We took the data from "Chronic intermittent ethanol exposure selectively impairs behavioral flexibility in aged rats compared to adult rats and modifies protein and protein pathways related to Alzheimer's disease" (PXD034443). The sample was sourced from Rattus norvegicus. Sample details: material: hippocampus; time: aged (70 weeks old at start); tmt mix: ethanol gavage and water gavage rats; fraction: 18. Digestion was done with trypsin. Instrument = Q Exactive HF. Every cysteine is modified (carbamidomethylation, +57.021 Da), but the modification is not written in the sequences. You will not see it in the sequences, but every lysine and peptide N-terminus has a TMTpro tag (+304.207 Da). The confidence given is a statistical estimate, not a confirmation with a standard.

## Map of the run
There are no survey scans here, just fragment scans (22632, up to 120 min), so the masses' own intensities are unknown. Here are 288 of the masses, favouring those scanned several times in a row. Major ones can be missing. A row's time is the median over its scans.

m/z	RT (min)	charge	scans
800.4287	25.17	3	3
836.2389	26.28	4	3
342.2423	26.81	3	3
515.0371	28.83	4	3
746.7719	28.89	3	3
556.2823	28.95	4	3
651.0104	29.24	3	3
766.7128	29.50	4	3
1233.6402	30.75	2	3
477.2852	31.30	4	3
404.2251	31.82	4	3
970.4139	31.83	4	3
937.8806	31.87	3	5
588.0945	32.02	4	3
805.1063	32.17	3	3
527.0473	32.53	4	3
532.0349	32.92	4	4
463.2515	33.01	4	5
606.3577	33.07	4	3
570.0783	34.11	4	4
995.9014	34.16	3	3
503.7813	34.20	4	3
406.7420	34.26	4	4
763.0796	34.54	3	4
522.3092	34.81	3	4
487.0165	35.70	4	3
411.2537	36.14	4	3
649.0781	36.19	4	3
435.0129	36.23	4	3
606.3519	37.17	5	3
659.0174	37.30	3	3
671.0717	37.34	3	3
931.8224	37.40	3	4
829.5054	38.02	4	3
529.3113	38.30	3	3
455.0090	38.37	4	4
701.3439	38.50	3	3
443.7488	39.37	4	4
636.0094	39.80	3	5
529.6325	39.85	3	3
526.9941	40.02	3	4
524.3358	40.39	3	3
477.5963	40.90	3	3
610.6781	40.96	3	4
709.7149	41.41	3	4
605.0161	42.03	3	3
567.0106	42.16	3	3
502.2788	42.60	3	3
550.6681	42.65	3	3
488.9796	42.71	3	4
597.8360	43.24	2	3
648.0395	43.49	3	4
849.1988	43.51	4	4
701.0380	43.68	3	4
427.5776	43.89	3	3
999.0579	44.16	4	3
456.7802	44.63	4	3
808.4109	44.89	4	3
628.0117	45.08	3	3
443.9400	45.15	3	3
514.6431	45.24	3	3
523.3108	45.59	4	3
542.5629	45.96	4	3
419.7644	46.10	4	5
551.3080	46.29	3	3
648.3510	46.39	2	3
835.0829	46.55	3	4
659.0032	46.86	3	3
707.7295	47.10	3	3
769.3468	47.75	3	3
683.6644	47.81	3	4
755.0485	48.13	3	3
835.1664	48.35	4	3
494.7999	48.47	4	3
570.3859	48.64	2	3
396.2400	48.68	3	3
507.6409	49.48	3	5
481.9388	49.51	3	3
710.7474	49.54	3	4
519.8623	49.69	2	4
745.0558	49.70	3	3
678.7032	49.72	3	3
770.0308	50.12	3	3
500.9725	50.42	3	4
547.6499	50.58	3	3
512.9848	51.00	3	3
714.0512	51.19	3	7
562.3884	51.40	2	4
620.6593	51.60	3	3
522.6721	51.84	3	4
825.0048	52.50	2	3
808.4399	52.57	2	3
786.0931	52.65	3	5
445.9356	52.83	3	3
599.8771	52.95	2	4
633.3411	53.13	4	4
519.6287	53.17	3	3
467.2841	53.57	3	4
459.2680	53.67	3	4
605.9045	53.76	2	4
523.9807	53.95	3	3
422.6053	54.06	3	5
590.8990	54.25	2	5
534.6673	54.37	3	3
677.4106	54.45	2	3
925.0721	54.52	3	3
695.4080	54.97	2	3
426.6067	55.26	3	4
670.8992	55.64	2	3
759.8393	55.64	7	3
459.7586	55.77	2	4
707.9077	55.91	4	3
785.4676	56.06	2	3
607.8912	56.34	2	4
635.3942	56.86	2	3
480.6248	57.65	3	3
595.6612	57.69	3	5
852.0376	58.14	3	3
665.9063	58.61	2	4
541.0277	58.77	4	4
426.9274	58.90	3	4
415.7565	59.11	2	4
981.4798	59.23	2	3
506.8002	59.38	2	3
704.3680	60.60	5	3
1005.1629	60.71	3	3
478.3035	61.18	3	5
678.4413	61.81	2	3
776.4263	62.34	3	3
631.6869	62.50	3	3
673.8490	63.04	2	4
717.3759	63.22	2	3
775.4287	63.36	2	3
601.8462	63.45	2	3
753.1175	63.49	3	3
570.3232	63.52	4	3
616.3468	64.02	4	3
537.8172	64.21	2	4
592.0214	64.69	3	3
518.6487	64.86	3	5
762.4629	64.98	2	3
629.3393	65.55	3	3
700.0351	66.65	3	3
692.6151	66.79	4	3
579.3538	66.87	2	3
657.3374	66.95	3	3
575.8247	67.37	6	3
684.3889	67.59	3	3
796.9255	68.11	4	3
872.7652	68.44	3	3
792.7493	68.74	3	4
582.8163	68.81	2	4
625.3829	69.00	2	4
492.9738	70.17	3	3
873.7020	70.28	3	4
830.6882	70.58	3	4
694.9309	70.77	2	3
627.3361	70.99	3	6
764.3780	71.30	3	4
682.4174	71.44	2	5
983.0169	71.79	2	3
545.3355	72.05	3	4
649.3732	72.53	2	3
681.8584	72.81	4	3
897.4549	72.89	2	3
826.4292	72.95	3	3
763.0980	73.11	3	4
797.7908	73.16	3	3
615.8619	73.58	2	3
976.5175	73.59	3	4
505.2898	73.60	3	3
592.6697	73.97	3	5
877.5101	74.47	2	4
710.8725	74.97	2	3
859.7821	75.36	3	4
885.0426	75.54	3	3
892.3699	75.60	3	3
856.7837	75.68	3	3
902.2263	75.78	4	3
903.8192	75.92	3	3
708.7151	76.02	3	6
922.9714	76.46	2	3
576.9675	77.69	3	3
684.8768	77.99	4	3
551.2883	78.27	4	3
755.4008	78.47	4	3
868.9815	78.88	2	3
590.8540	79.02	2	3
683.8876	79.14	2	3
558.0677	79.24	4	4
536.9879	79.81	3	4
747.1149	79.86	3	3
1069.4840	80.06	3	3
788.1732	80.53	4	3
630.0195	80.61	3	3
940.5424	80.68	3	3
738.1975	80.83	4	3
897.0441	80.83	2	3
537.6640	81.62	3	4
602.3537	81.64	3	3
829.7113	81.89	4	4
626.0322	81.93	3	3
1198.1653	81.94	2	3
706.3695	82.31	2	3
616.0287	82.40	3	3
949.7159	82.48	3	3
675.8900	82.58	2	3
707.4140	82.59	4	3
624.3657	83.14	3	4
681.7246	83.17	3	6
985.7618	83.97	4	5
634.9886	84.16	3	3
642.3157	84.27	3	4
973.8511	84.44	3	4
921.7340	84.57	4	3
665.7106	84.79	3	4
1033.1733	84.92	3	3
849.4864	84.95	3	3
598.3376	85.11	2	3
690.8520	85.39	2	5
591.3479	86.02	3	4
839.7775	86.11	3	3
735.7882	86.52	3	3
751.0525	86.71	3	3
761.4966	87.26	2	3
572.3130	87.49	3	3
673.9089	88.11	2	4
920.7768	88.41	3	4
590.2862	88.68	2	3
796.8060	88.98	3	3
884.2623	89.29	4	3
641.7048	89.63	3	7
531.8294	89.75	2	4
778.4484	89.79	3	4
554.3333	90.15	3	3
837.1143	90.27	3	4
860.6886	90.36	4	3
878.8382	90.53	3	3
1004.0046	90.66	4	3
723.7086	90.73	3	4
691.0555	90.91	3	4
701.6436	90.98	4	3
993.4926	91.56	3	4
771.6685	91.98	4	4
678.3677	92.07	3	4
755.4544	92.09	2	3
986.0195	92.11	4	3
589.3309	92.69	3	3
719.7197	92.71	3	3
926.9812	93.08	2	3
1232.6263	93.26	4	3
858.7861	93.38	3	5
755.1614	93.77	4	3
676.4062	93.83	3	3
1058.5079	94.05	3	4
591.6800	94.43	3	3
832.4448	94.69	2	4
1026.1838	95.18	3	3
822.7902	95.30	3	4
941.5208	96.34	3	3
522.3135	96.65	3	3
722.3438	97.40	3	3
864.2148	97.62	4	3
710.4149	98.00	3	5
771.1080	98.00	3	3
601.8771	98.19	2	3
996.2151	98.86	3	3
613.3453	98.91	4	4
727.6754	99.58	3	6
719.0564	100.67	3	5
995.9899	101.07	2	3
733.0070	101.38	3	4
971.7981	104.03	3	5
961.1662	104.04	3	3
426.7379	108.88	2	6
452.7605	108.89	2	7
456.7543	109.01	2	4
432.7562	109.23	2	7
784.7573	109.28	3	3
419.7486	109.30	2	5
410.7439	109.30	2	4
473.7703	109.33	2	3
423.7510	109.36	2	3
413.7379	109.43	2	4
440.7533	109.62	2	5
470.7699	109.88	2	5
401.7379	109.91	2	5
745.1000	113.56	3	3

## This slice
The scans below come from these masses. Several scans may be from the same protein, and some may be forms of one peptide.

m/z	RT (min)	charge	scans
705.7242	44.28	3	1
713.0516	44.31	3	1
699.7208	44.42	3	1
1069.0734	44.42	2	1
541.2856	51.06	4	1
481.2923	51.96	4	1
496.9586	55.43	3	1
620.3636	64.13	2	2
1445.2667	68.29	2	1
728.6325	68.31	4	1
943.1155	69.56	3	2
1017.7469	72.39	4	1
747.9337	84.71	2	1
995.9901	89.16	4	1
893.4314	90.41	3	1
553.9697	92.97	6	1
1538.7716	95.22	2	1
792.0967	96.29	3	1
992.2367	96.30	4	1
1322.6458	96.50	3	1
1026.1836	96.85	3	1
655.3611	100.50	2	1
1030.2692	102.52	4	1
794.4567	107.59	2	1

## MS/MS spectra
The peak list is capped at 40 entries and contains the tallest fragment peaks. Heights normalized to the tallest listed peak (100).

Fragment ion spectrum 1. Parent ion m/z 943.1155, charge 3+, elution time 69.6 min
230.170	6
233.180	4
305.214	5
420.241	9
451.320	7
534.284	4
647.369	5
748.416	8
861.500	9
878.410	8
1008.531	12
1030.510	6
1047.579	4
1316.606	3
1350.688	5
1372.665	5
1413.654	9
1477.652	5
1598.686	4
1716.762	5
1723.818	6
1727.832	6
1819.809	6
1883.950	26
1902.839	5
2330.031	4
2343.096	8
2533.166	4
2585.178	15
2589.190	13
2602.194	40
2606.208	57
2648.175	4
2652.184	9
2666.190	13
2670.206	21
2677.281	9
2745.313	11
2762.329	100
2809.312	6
Interpretation: DNLTLWTSDM[Oxidation]QGDGEEQNK, carrying a sodium ion in place of a proton (+21.982 Da) at an undetermined site - high
Fragment ions: 451.32 [y1] | 1008.53 [y6] | 1477.65 [y10] | 420.24 [b1] | 534.28 [b2] | 647.37 [b3] | 748.42 [b4] | 861.50 [b5] | 1047.58 [b6] | 1350.69 [b9] | 1819.81 [b13] | 1413.65 [y10-64] | 1716.76 [y13-64] | 1902.84 [y14-64] | 305.21 [intact tag]

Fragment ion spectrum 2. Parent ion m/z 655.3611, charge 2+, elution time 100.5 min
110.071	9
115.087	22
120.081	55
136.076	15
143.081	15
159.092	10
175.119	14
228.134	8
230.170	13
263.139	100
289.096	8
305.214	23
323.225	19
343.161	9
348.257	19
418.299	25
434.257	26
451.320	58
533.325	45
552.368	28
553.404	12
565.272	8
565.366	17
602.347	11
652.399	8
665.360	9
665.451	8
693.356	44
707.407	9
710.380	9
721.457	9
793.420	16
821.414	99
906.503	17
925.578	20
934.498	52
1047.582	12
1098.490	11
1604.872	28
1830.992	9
Interpretation: EVCQLLPF - very high
Fragment ions: 263.14 [y2] | 434.26 [b1] | 533.33 [b2] | 693.36 [b3] | 821.41 [b4] | 934.50 [b5] | 1047.58 [b6] | 665.36 [a3] | 793.42 [a4] | 906.50 [a5] | 289.10 [internal-CQ] | 120.08 [imm(F)] | 305.21 [intact tag]

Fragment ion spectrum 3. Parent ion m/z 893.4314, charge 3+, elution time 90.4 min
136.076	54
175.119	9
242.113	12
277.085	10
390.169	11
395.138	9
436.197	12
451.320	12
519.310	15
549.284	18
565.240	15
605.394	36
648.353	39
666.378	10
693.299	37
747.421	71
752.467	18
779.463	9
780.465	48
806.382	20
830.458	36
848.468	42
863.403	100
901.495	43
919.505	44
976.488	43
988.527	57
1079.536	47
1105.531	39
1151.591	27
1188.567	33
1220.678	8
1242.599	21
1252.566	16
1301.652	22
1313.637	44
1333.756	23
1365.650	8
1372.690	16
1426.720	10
Interpretation: EDVVTACYALM[Oxidation]ELGIQECTR - very high
Fragment ions: 175.12 [y1] | 436.20 [y3] | 565.24 [y4] | 693.30 [y5] | 806.38 [y6] | 863.40 [y7] | 976.49 [y8] | 1105.53 [y9] | 1252.57 [y10] | 1365.65 [y11] | 549.28 [b2] | 648.35 [b3] | 747.42 [b4] | 848.47 [b5] | 919.51 [b6] | 1079.54 [b7] | 1242.60 [b8] | 1313.64 [b9] | 1426.72 [b10] | 1188.57 [y10-64] | 1301.65 [y11-64] | 1372.69 [y12-64] | 830.46 [b5-18] | 901.50 [b6-18] | 277.09 [internal-M[Oxidation]E] | 390.17 [internal-LM[Oxidation]E] | 395.14 [internal-ACY] | 136.08 [imm(Y)]

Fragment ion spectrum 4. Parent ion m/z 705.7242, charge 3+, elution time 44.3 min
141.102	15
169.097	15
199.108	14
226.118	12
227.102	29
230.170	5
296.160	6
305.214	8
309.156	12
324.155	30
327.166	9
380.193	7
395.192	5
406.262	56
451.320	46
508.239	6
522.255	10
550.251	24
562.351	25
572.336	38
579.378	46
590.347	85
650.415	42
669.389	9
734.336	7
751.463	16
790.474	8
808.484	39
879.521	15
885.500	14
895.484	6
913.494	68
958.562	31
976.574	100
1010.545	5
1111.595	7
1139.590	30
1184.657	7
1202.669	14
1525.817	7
Interpretation: TPSPPEPEPAGTAQK - very high
Fragment ions: 451.32 [y1] | 579.38 [y2] | 650.42 [y3] | 751.46 [y4] | 808.48 [y5] | 879.52 [y6] | 976.57 [y7] | 1202.67 [y9] | 1525.82 [y12] | 406.26 [b1] | 590.35 [b3] | 913.49 [b6] | 1010.55 [b7] | 1139.59 [b8] | 790.47 [y5-18] | 958.56 [y7-18] | 1184.66 [y9-18] | 572.34 [b3-18] | 669.39 [b4-18] | 895.48 [b6-18] | 562.35 [a3] | 885.50 [a6] | 1111.60 [a8] | 141.10 [internal-PA-28] | 169.10 [internal-PA] | 199.11 [internal-PE-28] | 226.12 [internal-PAG] | 227.10 [internal-PE] | 324.16 [internal-PPE] | 327.17 [internal-PAGT] | 395.19 [internal-PEPA] | 508.24 [internal-PSPPE] | 550.25 [internal-PPEPE] | 305.21 [intact tag]

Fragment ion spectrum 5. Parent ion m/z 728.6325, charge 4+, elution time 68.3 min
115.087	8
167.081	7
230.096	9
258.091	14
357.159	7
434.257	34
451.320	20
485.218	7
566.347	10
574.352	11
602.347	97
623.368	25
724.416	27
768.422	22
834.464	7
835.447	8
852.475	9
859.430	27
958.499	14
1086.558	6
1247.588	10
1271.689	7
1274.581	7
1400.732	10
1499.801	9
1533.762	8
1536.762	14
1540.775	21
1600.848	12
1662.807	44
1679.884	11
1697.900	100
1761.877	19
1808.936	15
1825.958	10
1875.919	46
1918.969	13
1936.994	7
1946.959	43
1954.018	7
Interpretation: EPAPCVQQPTVEVNALQTGDK, carrying a sodium ion in place of a proton (+21.982 Da) at an undetermined site - high
Fragment ions: 451.32 [y1] | 566.35 [y2] | 623.37 [y3] | 724.42 [y4] | 852.48 [y5] | 1400.73 [y10] | 1499.80 [y11] | 1600.85 [y12] | 1697.90 [y13] | 1825.96 [y14] | 1954.02 [y15] | 434.26 [b1] | 602.35 [b3] | 859.43 [b5] | 958.50 [b6] | 1086.56 [b7] | 1662.81 [b12] | 1761.88 [b13] | 1875.92 [b14] | 1946.96 [b15] | 834.46 [y5-18] | 835.45 [y5-17] | 1679.88 [y13-18] | 1808.94 [y14-17] | 1936.99 [y15-17] | 574.35 [a3] | 1918.97 [a15] | 230.10 [internal-PC-28] | 258.09 [internal-PC] | 357.16 [internal-PCV] | 485.22 [internal-PCVQ]

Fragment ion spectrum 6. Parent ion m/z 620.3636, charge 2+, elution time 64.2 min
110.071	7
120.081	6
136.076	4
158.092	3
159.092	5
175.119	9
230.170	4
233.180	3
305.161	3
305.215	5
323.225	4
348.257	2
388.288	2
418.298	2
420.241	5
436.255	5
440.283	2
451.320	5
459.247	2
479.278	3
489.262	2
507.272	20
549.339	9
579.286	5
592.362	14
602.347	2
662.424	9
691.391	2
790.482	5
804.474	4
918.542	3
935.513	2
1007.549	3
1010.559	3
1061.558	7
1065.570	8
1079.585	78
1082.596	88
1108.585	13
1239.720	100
Interpretation: MLIQQFR - high
Fragment ions: 175.12 [y1] | 691.39 [y5] | 804.47 [y6] | 436.26 [b1] | 549.34 [b2] | 662.42 [b3] | 790.48 [b4] | 918.54 [b5] | 158.09 [y1-17] | 305.16 [y2-17] | 1239.72 [prec] | 120.08 [imm(F)] | 305.22 [intact tag]

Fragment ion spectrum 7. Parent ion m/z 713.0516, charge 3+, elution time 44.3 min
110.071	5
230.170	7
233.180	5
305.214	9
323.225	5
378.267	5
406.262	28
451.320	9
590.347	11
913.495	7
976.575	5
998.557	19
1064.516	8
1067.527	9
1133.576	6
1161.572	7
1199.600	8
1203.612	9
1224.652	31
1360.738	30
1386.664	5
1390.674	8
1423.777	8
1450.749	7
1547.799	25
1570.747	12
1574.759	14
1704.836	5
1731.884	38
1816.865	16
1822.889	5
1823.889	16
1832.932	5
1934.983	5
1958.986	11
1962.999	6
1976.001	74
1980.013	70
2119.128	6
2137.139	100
Relative to scan 4, this peptide measures about 21.98 Da heavier. Shared peaks include that scan's b1, b3, b6, y1 and y7. Moved by the same mass: scan 4's b8 to 1161.57, y9 to 1224.65, y12 to 1547.80.
Interpretation: TPSPPEPEPAGTAQK and a sodium ion in place of a proton (+21.982 Da), position not fixed by the fragments - high
Fragment ions: 451.32 [y1] | 976.58 [y7] | 1224.65 [y9] | 1450.75 [y11] | 1547.80 [y12] | 1731.88 [y14] | 406.26 [b1] | 590.35 [b3] | 913.50 [b6] | 1161.57 [b8] | 378.27 [a1] | 1133.58 [a8] | 2137.14 [prec] | 305.21 [intact tag]

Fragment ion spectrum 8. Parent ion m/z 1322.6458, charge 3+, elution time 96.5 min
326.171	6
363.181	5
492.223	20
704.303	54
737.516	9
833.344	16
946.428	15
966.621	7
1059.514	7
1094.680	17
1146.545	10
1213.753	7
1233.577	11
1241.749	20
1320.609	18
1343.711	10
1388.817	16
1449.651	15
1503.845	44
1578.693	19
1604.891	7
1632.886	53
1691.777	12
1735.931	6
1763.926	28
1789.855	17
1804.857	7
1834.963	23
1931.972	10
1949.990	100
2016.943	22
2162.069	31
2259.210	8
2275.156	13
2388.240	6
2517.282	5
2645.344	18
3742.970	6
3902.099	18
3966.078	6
Interpretation: KTQQFFDEMADPDLLEESSSLLEPN[Deamidated]EMGR - very high
Fragment ions: 363.18 [y3] | 492.22 [y4] | 704.30 [y6] | 833.34 [y7] | 946.43 [y8] | 1059.51 [y9] | 1146.55 [y10] | 1233.58 [y11] | 1320.61 [y12] | 1449.65 [y13] | 1578.69 [y14] | 1691.78 [y15] | 1804.86 [y16] | 2016.94 [y18] | 737.52 [b1] | 966.62 [b3] | 1094.68 [b4] | 1241.75 [b5] | 1388.82 [b6] | 1503.85 [b7] | 1632.89 [b8] | 1763.93 [b9] | 1834.96 [b10] | 1949.99 [b11] | 2162.07 [b13] | 2275.16 [b14] | 2388.24 [b15] | 2517.28 [b16] | 1931.97 [b11-18] | 1213.75 [a5] | 1604.89 [a8] | 1735.93 [a9] | 326.17 [internal-PDL]

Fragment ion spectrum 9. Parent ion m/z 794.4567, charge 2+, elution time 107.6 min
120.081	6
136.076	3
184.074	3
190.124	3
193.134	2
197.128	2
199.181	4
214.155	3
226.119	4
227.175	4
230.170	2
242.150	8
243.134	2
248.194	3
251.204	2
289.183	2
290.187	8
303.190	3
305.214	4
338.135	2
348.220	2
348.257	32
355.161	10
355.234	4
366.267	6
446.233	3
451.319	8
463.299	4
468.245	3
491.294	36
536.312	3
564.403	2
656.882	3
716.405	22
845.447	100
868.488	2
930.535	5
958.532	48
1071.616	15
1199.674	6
Interpretation: WPQELLQLLGS - very high
Fragment ions: 491.29 [b1] | 716.41 [b3] | 845.45 [b4] | 958.53 [b5] | 1071.62 [b6] | 1199.67 [b7] | 463.30 [a1] | 930.54 [a5] | 199.18 [internal-LL-28] | 214.16 [internal-LQ-28] | 226.12 [internal-PQ] | 227.18 [internal-LL] | 242.15 [internal-LQ] | 243.13 [internal-EL] | 355.16 [internal-PQE] | 355.23 [internal-LLQ] | 468.25 [internal-PQEL] | 305.21 [intact tag]

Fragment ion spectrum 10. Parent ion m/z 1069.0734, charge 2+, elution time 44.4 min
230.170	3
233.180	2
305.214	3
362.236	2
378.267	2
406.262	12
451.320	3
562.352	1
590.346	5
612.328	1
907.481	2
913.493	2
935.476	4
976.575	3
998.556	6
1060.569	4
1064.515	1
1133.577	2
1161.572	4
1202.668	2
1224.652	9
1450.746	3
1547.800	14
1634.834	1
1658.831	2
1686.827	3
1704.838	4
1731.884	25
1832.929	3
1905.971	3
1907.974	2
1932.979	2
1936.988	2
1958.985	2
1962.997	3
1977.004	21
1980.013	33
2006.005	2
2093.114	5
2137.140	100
Same neutral mass as scan 7, in a different charge state and at about the same time. Shared peaks include scan 7's b6, b8, y1, y7, y9, y11, y12 and y14.
Interpretation: TPSPPEPEPAGTAQK + a sodium ion in place of a proton (+21.982 Da) (site open) - high
Fragment ions: 451.32 [y1] | 976.58 [y7] | 1224.65 [y9] | 1450.75 [y11] | 1547.80 [y12] | 1634.83 [y13] | 1731.88 [y14] | 406.26 [b1] | 590.35 [b3] | 913.49 [b6] | 1161.57 [b8] | 1686.83 [b14] | 378.27 [a1] | 562.35 [a3] | 1133.58 [a8] | 1658.83 [a14] | 1060.57 [prec-17^2+] | 2137.14 [prec] | 305.21 [intact tag]

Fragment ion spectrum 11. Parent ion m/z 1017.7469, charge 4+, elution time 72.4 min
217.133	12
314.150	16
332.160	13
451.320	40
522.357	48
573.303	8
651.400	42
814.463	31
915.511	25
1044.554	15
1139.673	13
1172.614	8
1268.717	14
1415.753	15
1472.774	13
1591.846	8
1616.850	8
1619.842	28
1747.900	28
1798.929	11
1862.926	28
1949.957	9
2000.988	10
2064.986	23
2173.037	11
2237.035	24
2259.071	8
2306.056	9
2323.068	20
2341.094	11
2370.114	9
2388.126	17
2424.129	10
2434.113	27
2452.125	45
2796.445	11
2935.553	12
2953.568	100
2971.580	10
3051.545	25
Interpretation: CKLEEM[Oxidation]GFQDSDGDSQPFSLQETYEAK - very high
Fragment ions: 451.32 [y1] | 522.36 [y2] | 651.40 [y3] | 814.46 [y4] | 915.51 [y5] | 1044.55 [y6] | 1172.61 [y7] | 1616.85 [y11] | 1139.67 [b4] | 1268.72 [b5] | 1415.75 [b6] | 1472.77 [b7] | 1619.84 [b8] | 1747.90 [b9] | 1862.93 [b10] | 1949.96 [b11] | 2064.99 [b12] | 2237.04 [b14] | 2452.13 [b16] | 1798.93 [b10-64] | 2000.99 [b12-64] | 2173.04 [b14-64] | 2306.06 [b15-18] | 2388.13 [b16-64] | 2434.11 [b16-18] | 1591.85 [a8] | 2424.13 [a16] | 314.15 [internal-PFS-18] | 332.16 [internal-PFS] | 573.30 [internal-PFSLQ]

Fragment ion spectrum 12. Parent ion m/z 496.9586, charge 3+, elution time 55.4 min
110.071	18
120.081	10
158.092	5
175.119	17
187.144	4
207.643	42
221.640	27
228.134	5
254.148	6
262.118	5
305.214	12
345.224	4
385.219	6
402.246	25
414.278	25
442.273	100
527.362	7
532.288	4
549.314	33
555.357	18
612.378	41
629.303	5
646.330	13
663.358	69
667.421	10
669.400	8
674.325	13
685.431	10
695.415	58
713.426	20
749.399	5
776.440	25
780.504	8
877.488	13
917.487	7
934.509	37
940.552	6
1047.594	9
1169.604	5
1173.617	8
Interpretation: HLGTLNFGGIR - very high
Fragment ions: 175.12 [y1] | 345.22 [y3] | 402.25 [y4] | 549.31 [y5] | 663.36 [y6] | 776.44 [y7] | 877.49 [y8] | 934.51 [y9] | 1047.59 [y10] | 442.27 [b1] | 221.64 [b1^2+] | 555.36 [b2] | 612.38 [b3] | 713.43 [b4] | 940.55 [b6] | 158.09 [y1-17] | 385.22 [y4-17] | 532.29 [y5-17] | 646.33 [y6-17] | 917.49 [y9-17] | 695.42 [b4-18] | 414.28 [a1] | 527.36 [a2] | 685.43 [a4] | 228.13 [internal-LN] | 262.12 [internal-NF] | 110.07 [imm(H)] | 120.08 [imm(F)] | 305.21 [intact tag]

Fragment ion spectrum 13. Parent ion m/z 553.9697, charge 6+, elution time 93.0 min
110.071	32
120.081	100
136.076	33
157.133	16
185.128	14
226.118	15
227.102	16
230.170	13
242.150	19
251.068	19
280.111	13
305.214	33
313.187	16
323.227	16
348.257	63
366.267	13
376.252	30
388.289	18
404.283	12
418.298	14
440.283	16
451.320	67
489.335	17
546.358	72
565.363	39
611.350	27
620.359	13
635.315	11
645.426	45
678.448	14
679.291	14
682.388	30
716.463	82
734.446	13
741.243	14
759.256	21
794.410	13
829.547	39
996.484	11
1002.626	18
Interpretation: ALGVALLACFCSDPELASHPQVLNK - high
Fragment ions: 451.32 [y1] | 565.36 [y2] | 678.45 [y3] | 1002.63 [y6] | 376.25 [b1] | 489.34 [b2] | 546.36 [b3] | 645.43 [b4] | 716.46 [b5] | 829.55 [b6] | 348.26 [a1] | 157.13 [internal-AL-28] | 185.13 [internal-AL] | 226.12 [internal-PQ] | 227.10 [internal-PE] | 635.32 [internal-PELASH] | 110.07 [imm(H)] | 120.08 [imm(F)] | 305.21 [intact tag]

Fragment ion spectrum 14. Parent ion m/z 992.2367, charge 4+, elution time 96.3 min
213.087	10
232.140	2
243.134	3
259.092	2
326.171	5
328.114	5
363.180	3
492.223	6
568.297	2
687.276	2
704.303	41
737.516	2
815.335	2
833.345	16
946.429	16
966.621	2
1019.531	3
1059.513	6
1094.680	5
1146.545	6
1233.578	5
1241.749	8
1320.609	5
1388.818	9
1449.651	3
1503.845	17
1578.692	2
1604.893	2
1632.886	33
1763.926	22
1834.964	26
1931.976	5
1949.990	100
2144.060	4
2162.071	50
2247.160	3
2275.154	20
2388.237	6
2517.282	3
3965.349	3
The same neutral mass as scan 8, in a different charge state and at about the same time. The peaks in common include that scan's y7, y8, y9, y10, y11, y12, y13 and y14.
Interpretation: KTQQFFDEMADPDLLEESSSLLEPN[Deamidated]EMGR - very high
Fragment ions: 232.14 [y2] | 363.18 [y3] | 492.22 [y4] | 704.30 [y6] | 833.35 [y7] | 946.43 [y8] | 1059.51 [y9] | 1146.55 [y10] | 1233.58 [y11] | 1320.61 [y12] | 1449.65 [y13] | 1578.69 [y14] | 737.52 [b1] | 966.62 [b3] | 1094.68 [b4] | 1241.75 [b5] | 1388.82 [b6] | 1503.85 [b7] | 1632.89 [b8] | 1763.93 [b9] | 1834.96 [b10] | 1949.99 [b11] | 2162.07 [b13] | 2275.15 [b14] | 2388.24 [b15] | 2517.28 [b16] | 687.28 [y6-17] | 815.34 [y7-18] | 1931.98 [b11-18] | 2144.06 [b13-18] | 1604.89 [a8] | 2247.16 [a14] | 213.09 [internal-DP] | 243.13 [internal-LE] | 259.09 [internal-EE] | 326.17 [internal-PDL] | 328.11 [internal-DPD] | 568.30 [internal-PDLLE]

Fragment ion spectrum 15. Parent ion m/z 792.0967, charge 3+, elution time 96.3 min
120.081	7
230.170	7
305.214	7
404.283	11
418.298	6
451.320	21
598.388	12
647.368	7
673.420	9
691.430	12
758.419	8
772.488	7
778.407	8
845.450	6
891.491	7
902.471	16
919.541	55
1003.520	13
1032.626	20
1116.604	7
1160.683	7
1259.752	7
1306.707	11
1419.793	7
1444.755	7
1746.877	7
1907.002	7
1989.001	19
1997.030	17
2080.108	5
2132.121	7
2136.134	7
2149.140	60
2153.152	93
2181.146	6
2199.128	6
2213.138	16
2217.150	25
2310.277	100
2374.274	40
Interpretation: no reliable match

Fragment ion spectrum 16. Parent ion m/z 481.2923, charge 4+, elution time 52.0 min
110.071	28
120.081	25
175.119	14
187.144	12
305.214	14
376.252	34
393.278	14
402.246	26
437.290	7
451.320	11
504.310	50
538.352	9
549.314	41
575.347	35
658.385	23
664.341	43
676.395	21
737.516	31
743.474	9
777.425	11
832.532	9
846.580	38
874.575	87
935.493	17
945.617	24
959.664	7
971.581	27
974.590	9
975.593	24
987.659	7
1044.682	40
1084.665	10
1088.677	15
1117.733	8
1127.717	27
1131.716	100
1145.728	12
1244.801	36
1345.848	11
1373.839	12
Relative to scan 12, the neutral mass is about 433.29 Da heavier. The peaks in common include scan 12's y1, y4 and y5. Moved by the same mass: that scan's b6 to 1373.84 (b7 here).
Interpretation: KHLGTLN[Deamidated]FGGIR - very high
Fragment ions: 175.12 [y1] | 402.25 [y4] | 549.31 [y5] | 664.34 [y6] | 777.43 [y7] | 935.49 [y9] | 737.52 [b1] | 874.58 [b2] | 987.66 [b3] | 1044.68 [b4] | 1145.73 [b5] | 1373.84 [b7] | 1127.72 [b5-18] | 846.58 [a2] | 959.66 [a3] | 1117.73 [a5] | 1345.85 [a7] | 110.07 [imm(H)] | 120.08 [imm(F)] | 305.21 [intact tag]

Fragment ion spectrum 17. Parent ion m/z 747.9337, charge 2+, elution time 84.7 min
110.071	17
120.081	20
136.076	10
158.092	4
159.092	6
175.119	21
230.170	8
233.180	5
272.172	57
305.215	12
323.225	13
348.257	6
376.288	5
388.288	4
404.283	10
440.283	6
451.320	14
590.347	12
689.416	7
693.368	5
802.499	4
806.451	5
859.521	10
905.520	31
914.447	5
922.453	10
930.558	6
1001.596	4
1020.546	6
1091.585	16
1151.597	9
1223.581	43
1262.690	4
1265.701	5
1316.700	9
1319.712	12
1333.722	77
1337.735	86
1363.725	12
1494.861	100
Interpretation: VADVLGAAFATR - very high
Fragment ions: 175.12 [y1] | 693.37 [y7] | 806.45 [y8] | 905.52 [y9] | 1020.55 [y10] | 1091.59 [y11] | 404.28 [b1] | 590.35 [b3] | 689.42 [b4] | 802.50 [b5] | 859.52 [b6] | 930.56 [b7] | 1001.60 [b8] | 158.09 [y1-17] | 376.29 [a1] | 1494.86 [prec] | 120.08 [imm(F)] | 305.22 [intact tag]

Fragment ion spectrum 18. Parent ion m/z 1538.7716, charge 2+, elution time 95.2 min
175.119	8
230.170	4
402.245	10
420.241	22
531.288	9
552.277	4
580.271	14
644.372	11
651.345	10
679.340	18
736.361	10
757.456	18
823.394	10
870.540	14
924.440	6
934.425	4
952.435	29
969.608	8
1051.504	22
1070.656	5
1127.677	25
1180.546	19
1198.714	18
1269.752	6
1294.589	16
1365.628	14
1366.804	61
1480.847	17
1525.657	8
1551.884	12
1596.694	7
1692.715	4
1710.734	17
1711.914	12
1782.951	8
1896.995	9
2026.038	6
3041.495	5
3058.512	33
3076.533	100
Interpretation: DCVGSEVENACANPAAGTVILLENLR - very high
Fragment ions: 175.12 [y1] | 402.25 [y3] | 531.29 [y4] | 644.37 [y5] | 757.46 [y6] | 870.54 [y7] | 969.61 [y8] | 1070.66 [y9] | 1127.68 [y10] | 1198.71 [y11] | 1269.75 [y12] | 1366.80 [y13] | 1480.85 [y14] | 1551.88 [y15] | 1711.91 [y16] | 1782.95 [y17] | 1897.00 [y18] | 2026.04 [y19] | 420.24 [b1] | 580.27 [b2] | 679.34 [b3] | 736.36 [b4] | 823.39 [b5] | 952.44 [b6] | 1051.50 [b7] | 1180.55 [b8] | 1294.59 [b9] | 1365.63 [b10] | 1525.66 [b11] | 1596.69 [b12] | 1710.73 [b13] | 934.43 [b6-18] | 1692.72 [b13-18] | 552.28 [a2] | 651.35 [a3] | 924.44 [a6] | 3076.53 [prec]

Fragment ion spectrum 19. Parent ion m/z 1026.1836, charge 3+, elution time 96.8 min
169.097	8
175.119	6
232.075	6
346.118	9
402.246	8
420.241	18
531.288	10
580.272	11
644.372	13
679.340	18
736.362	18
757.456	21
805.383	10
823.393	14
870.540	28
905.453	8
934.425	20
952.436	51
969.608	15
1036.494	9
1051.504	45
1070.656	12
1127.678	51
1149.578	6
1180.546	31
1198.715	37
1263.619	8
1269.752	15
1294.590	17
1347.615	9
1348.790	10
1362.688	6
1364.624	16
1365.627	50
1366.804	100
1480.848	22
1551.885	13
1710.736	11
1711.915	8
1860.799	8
The same neutral mass as scan 18, at another charge, but 2 min later. Shared peaks include scan 18's y9, y10, y11, y12, y13, y14, y15 and y16.
Interpretation: DCVGSEVENACANPAAGTVILLENLR - very high
Fragment ions: 175.12 [y1] | 402.25 [y3] | 531.29 [y4] | 644.37 [y5] | 757.46 [y6] | 870.54 [y7] | 969.61 [y8] | 1070.66 [y9] | 1127.68 [y10] | 1198.72 [y11] | 1269.75 [y12] | 1366.80 [y13] | 1480.85 [y14] | 1551.89 [y15] | 1711.92 [y16] | 420.24 [b1] | 580.27 [b2] | 679.34 [b3] | 736.36 [b4] | 823.39 [b5] | 952.44 [b6] | 1051.50 [b7] | 1180.55 [b8] | 1294.59 [b9] | 1365.63 [b10] | 1710.74 [b13] | 1348.79 [y13-18] | 805.38 [b5-18] | 934.43 [b6-18] | 1347.62 [b10-18] | 169.10 [internal-PA] | 232.08 [internal-AC] | 346.12 [internal-NAC]

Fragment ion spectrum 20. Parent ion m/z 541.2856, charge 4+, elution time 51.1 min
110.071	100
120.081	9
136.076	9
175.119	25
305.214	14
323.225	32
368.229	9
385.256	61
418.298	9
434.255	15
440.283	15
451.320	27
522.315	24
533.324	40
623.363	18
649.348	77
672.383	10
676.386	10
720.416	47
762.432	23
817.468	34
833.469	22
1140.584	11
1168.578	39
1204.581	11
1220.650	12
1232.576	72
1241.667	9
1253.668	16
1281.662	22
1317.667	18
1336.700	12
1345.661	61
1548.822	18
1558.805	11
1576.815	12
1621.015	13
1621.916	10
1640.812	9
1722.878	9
Interpretation: AASDIAM[Oxidation]TELPPTHPIR plus a sodium ion in place of a proton (+21.982 Da), site not determined - high
Fragment ions: 175.12 [y1] | 385.26 [y3] | 522.32 [y4] | 623.36 [y5] | 720.42 [y6] | 817.47 [y7] | 649.35 [b4] | 762.43 [b5] | 833.47 [b6] | 1232.58 [b9] | 1345.66 [b10] | 1640.81 [b13] | 368.23 [y3-17] | 1336.70 [y12-64] | 1722.88 [y16-64] | 1168.58 [b9-64] | 1281.66 [b10-64] | 1576.82 [b13-64] | 1204.58 [a9] | 1317.67 [a10] | 110.07 [imm(H)] | 305.21 [intact tag]

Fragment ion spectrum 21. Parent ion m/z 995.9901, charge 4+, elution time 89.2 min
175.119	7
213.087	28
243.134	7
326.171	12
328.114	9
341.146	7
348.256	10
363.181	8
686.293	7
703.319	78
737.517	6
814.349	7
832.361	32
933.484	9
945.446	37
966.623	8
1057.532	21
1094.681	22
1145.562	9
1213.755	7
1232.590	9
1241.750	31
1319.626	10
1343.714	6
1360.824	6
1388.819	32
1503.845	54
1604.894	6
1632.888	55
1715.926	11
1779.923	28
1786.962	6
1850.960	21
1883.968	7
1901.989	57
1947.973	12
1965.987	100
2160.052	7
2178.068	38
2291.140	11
Compared with scan 14, the neutral mass is about 15.01 Da heavier. Shared peaks include scan 14's b1, b3, b4, b5, b6, b7, b8 and y3.
Interpretation: KTQQFFDEM[Oxidation]ADPDLLEESSSLLEPNEMGR - very high
Fragment ions: 175.12 [y1] | 363.18 [y3] | 703.32 [y6] | 832.36 [y7] | 945.45 [y8] | 1145.56 [y10] | 1232.59 [y11] | 1319.63 [y12] | 737.52 [b1] | 966.62 [b3] | 1094.68 [b4] | 1241.75 [b5] | 1388.82 [b6] | 1503.85 [b7] | 1632.89 [b8] | 1779.92 [b9] | 1850.96 [b10] | 1965.99 [b11] | 2178.07 [b13] | 2291.14 [b14] | 686.29 [y6-17] | 814.35 [y7-18] | 1715.93 [b9-64] | 1786.96 [b10-64] | 1901.99 [b11-64] | 1947.97 [b11-18] | 2160.05 [b13-18] | 1213.76 [a5] | 1360.82 [a6] | 1604.89 [a8] | 213.09 [internal-DP] | 243.13 [internal-LE] | 326.17 [internal-PDL] | 328.11 [internal-DPD] | 341.15 [internal-EPN]

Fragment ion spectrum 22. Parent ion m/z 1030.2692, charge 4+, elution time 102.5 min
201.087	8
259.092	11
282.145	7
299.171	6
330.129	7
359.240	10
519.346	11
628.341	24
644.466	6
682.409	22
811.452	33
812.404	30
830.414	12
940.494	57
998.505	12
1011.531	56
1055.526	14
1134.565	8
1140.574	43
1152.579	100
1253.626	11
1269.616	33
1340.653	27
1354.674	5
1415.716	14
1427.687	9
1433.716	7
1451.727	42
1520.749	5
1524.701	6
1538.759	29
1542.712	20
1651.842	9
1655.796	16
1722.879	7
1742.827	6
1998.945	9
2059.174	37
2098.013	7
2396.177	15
Interpretation: TLYEEAEEASDISQQVANLAISPTTPGPAW[Oxidation]PGDALR - high
Fragment ions: 359.24 [y3] | 628.34 [y6] | 830.41 [y7] | 998.51 [y9] | 1055.53 [y10] | 1152.58 [y11] | 1253.63 [y12] | 1354.67 [y13] | 1451.73 [y14] | 1538.76 [y15] | 1651.84 [y16] | 1722.88 [y17] | 519.35 [b2] | 682.41 [b3] | 811.45 [b4] | 940.49 [b5] | 1011.53 [b6] | 1140.57 [b7] | 1269.62 [b8] | 1340.65 [b9] | 1427.69 [b10] | 1542.71 [b11] | 1655.80 [b12] | 1742.83 [b13] | 1998.95 [b15] | 2098.01 [b16] | 2396.18 [b19] | 812.40 [y7-18] | 1134.57 [y11-18] | 1433.72 [y14-18] | 1520.75 [y15-18] | 1524.70 [b11-18] | 201.09 [internal-EA] | 259.09 [internal-EE] | 299.17 [internal-QVA] | 330.13 [internal-EEA]

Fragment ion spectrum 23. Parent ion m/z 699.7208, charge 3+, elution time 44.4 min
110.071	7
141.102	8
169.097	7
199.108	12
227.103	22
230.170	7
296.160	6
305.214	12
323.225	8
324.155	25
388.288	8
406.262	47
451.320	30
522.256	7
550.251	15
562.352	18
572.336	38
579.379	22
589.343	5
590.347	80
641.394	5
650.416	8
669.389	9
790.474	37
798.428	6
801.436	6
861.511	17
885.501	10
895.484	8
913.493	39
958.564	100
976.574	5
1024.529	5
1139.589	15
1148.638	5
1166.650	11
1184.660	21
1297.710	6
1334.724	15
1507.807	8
Against scan 4, this peptide measures about 18.01 Da lighter. Recurring here: scan 4's b1, b3, b6, b8, y1, y2 and y3. Shifted by that mass: that scan's y5 to 790.47, y6 to 861.51, y7 to 958.56, y9 to 1184.66, y12 to 1507.81.
Interpretation: TPSPPEPEPAGT[Dehydrated]AQK - high
Fragment ions: 451.32 [y1] | 579.38 [y2] | 650.42 [y3] | 790.47 [y5] | 861.51 [y6] | 958.56 [y7] | 1184.66 [y9] | 1507.81 [y12] | 406.26 [b1] | 590.35 [b3] | 913.49 [b6] | 1139.59 [b8] | 1166.65 [y9-18] | 572.34 [b3-18] | 669.39 [b4-18] | 895.48 [b6-18] | 562.35 [a3] | 885.50 [a6] | 141.10 [internal-PA-28] | 169.10 [internal-PA] | 199.11 [internal-PE-28] | 227.10 [internal-PE] | 324.16 [internal-PPE] | 550.25 [internal-PPEPE] | 305.21 [intact tag]

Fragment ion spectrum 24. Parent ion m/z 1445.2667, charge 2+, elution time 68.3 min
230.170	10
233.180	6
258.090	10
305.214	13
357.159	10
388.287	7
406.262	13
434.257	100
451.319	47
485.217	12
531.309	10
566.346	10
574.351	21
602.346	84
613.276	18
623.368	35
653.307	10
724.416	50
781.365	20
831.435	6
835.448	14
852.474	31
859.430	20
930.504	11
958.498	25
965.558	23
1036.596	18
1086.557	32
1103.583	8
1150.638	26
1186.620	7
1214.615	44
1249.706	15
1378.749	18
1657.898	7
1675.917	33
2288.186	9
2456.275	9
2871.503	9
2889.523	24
Against scan 5, the neutral mass is about 21.98 Da lighter. Recurring here: that scan's b5, b6, b7, y1, y2, y3, y4 and y5. Shifted by that mass: that scan's y10 to 1378.75, y13 to 1675.92.
Interpretation: EPAPCVQQPTVEVNALQTGDK - very high
Fragment ions: 451.32 [y1] | 566.35 [y2] | 623.37 [y3] | 724.42 [y4] | 852.47 [y5] | 965.56 [y6] | 1036.60 [y7] | 1150.64 [y8] | 1249.71 [y9] | 1378.75 [y10] | 1675.92 [y13] | 2288.19 [y18] | 2456.28 [y20] | 434.26 [b1] | 531.31 [b2] | 602.35 [b3] | 859.43 [b5] | 958.50 [b6] | 1086.56 [b7] | 1214.62 [b8] | 835.45 [y5-17] | 1657.90 [y13-18] | 406.26 [a1] | 574.35 [a3] | 831.44 [a5] | 930.50 [a6] | 1186.62 [a8] | 2889.52 [prec] | 258.09 [internal-PC] | 357.16 [internal-PCV] | 485.22 [internal-PCVQ] | 613.28 [internal-PCVQQ] | 653.31 [internal-PAPCVQ] | 305.21 [intact tag]

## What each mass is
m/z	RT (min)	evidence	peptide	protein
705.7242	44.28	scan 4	TPSPPEPEPAGTAQK	Bcas1
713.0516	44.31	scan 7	TPSPPEPEPAGTAQK and a sodium ion in place of a proton (+21.982 Da), position not fixed by the fragments	Bcas1
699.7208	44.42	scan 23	TPSPPEPEPAGT[Dehydrated]AQK	Bcas1
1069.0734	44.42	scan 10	TPSPPEPEPAGTAQK plus a sodium ion in place of a proton (+21.982 Da), site not determined	Bcas1
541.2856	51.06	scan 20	AASDIAM[Oxidation]TELPPTHPIR + a sodium ion in place of a proton (+21.982 Da) (site open)	Ywhae
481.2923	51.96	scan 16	KHLGTLN[Deamidated]FGGIR	Atp6v0a1
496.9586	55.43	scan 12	HLGTLNFGGIR	Atp6v0a1
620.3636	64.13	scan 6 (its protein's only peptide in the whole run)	MLIQQFR	Maea (rests on one peptide)
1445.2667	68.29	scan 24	EPAPCVQQPTVEVNALQTGDK	Bcas1
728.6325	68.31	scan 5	EPAPCVQQPTVEVNALQTGDK plus a sodium ion in place of a proton (+21.982 Da), site not determined	Bcas1
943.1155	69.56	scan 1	DNLTLWTSDM[Oxidation]QGDGEEQNK plus a sodium ion in place of a proton (+21.982 Da), site not determined	Ywhae
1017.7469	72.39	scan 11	CKLEEM[Oxidation]GFQDSDGDSQPFSLQETYEAK	Septin8
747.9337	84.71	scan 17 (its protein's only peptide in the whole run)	VADVLGAAFATR	Vcpip1 (rests on one peptide)
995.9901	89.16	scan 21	KTQQFFDEM[Oxidation]ADPDLLEESSSLLEPNEMGR	Atp6v0a1
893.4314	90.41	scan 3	EDVVTACYALM[Oxidation]ELGIQECTR	Ncdn
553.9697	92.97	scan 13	ALGVALLACFCSDPELASHPQVLNK	Ncdn
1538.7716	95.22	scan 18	DCVGSEVENACANPAAGTVILLENLR	Pgk1
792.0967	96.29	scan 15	no label	-
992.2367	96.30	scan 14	KTQQFFDEMADPDLLEESSSLLEPN[Deamidated]EMGR	Atp6v0a1
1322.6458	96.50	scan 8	KTQQFFDEMADPDLLEESSSLLEPN[Deamidated]EMGR	Atp6v0a1
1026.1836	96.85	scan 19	DCVGSEVENACANPAAGTVILLENLR	Pgk1
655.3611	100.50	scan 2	EVCQLLPF	Ncdn
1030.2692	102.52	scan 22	TLYEEAEEASDISQQVANLAISPTTPGPAW[Oxidation]PGDALR	Ncdn
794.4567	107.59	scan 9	WPQELLQLLGS	Ncdn

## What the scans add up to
- Scans 1 and 20: 2 peptides of 14-3-3 protein epsilon (Ywhae, P62260). These scans cover residues 154-170 and 226-244 of its 255 residues.
- Scans 2, 3, 9, 13 and 22: 5 peptides of Neurochondrin (Ncdn, O35095). These scans cover residues 105-129, 331-350, 413-420, 427-462 and 663-673 of its 729 residues.
- Scans 4, 5, 7, 10, 23 and 24: 2 peptides of Breast carcinoma-amplified sequence 1 homolog (Bcas1, Q3ZB98). These scans cover residues 480-494 and 526-546 of its 589 residues.
- Scans 8, 12, 14, 16 and 21: 3 peptides of V-type proton ATPase 116 kDa subunit a 1 (Atp6v0a1, P25286). These scans cover residues 134-162 and 667-678 of its 838 residues.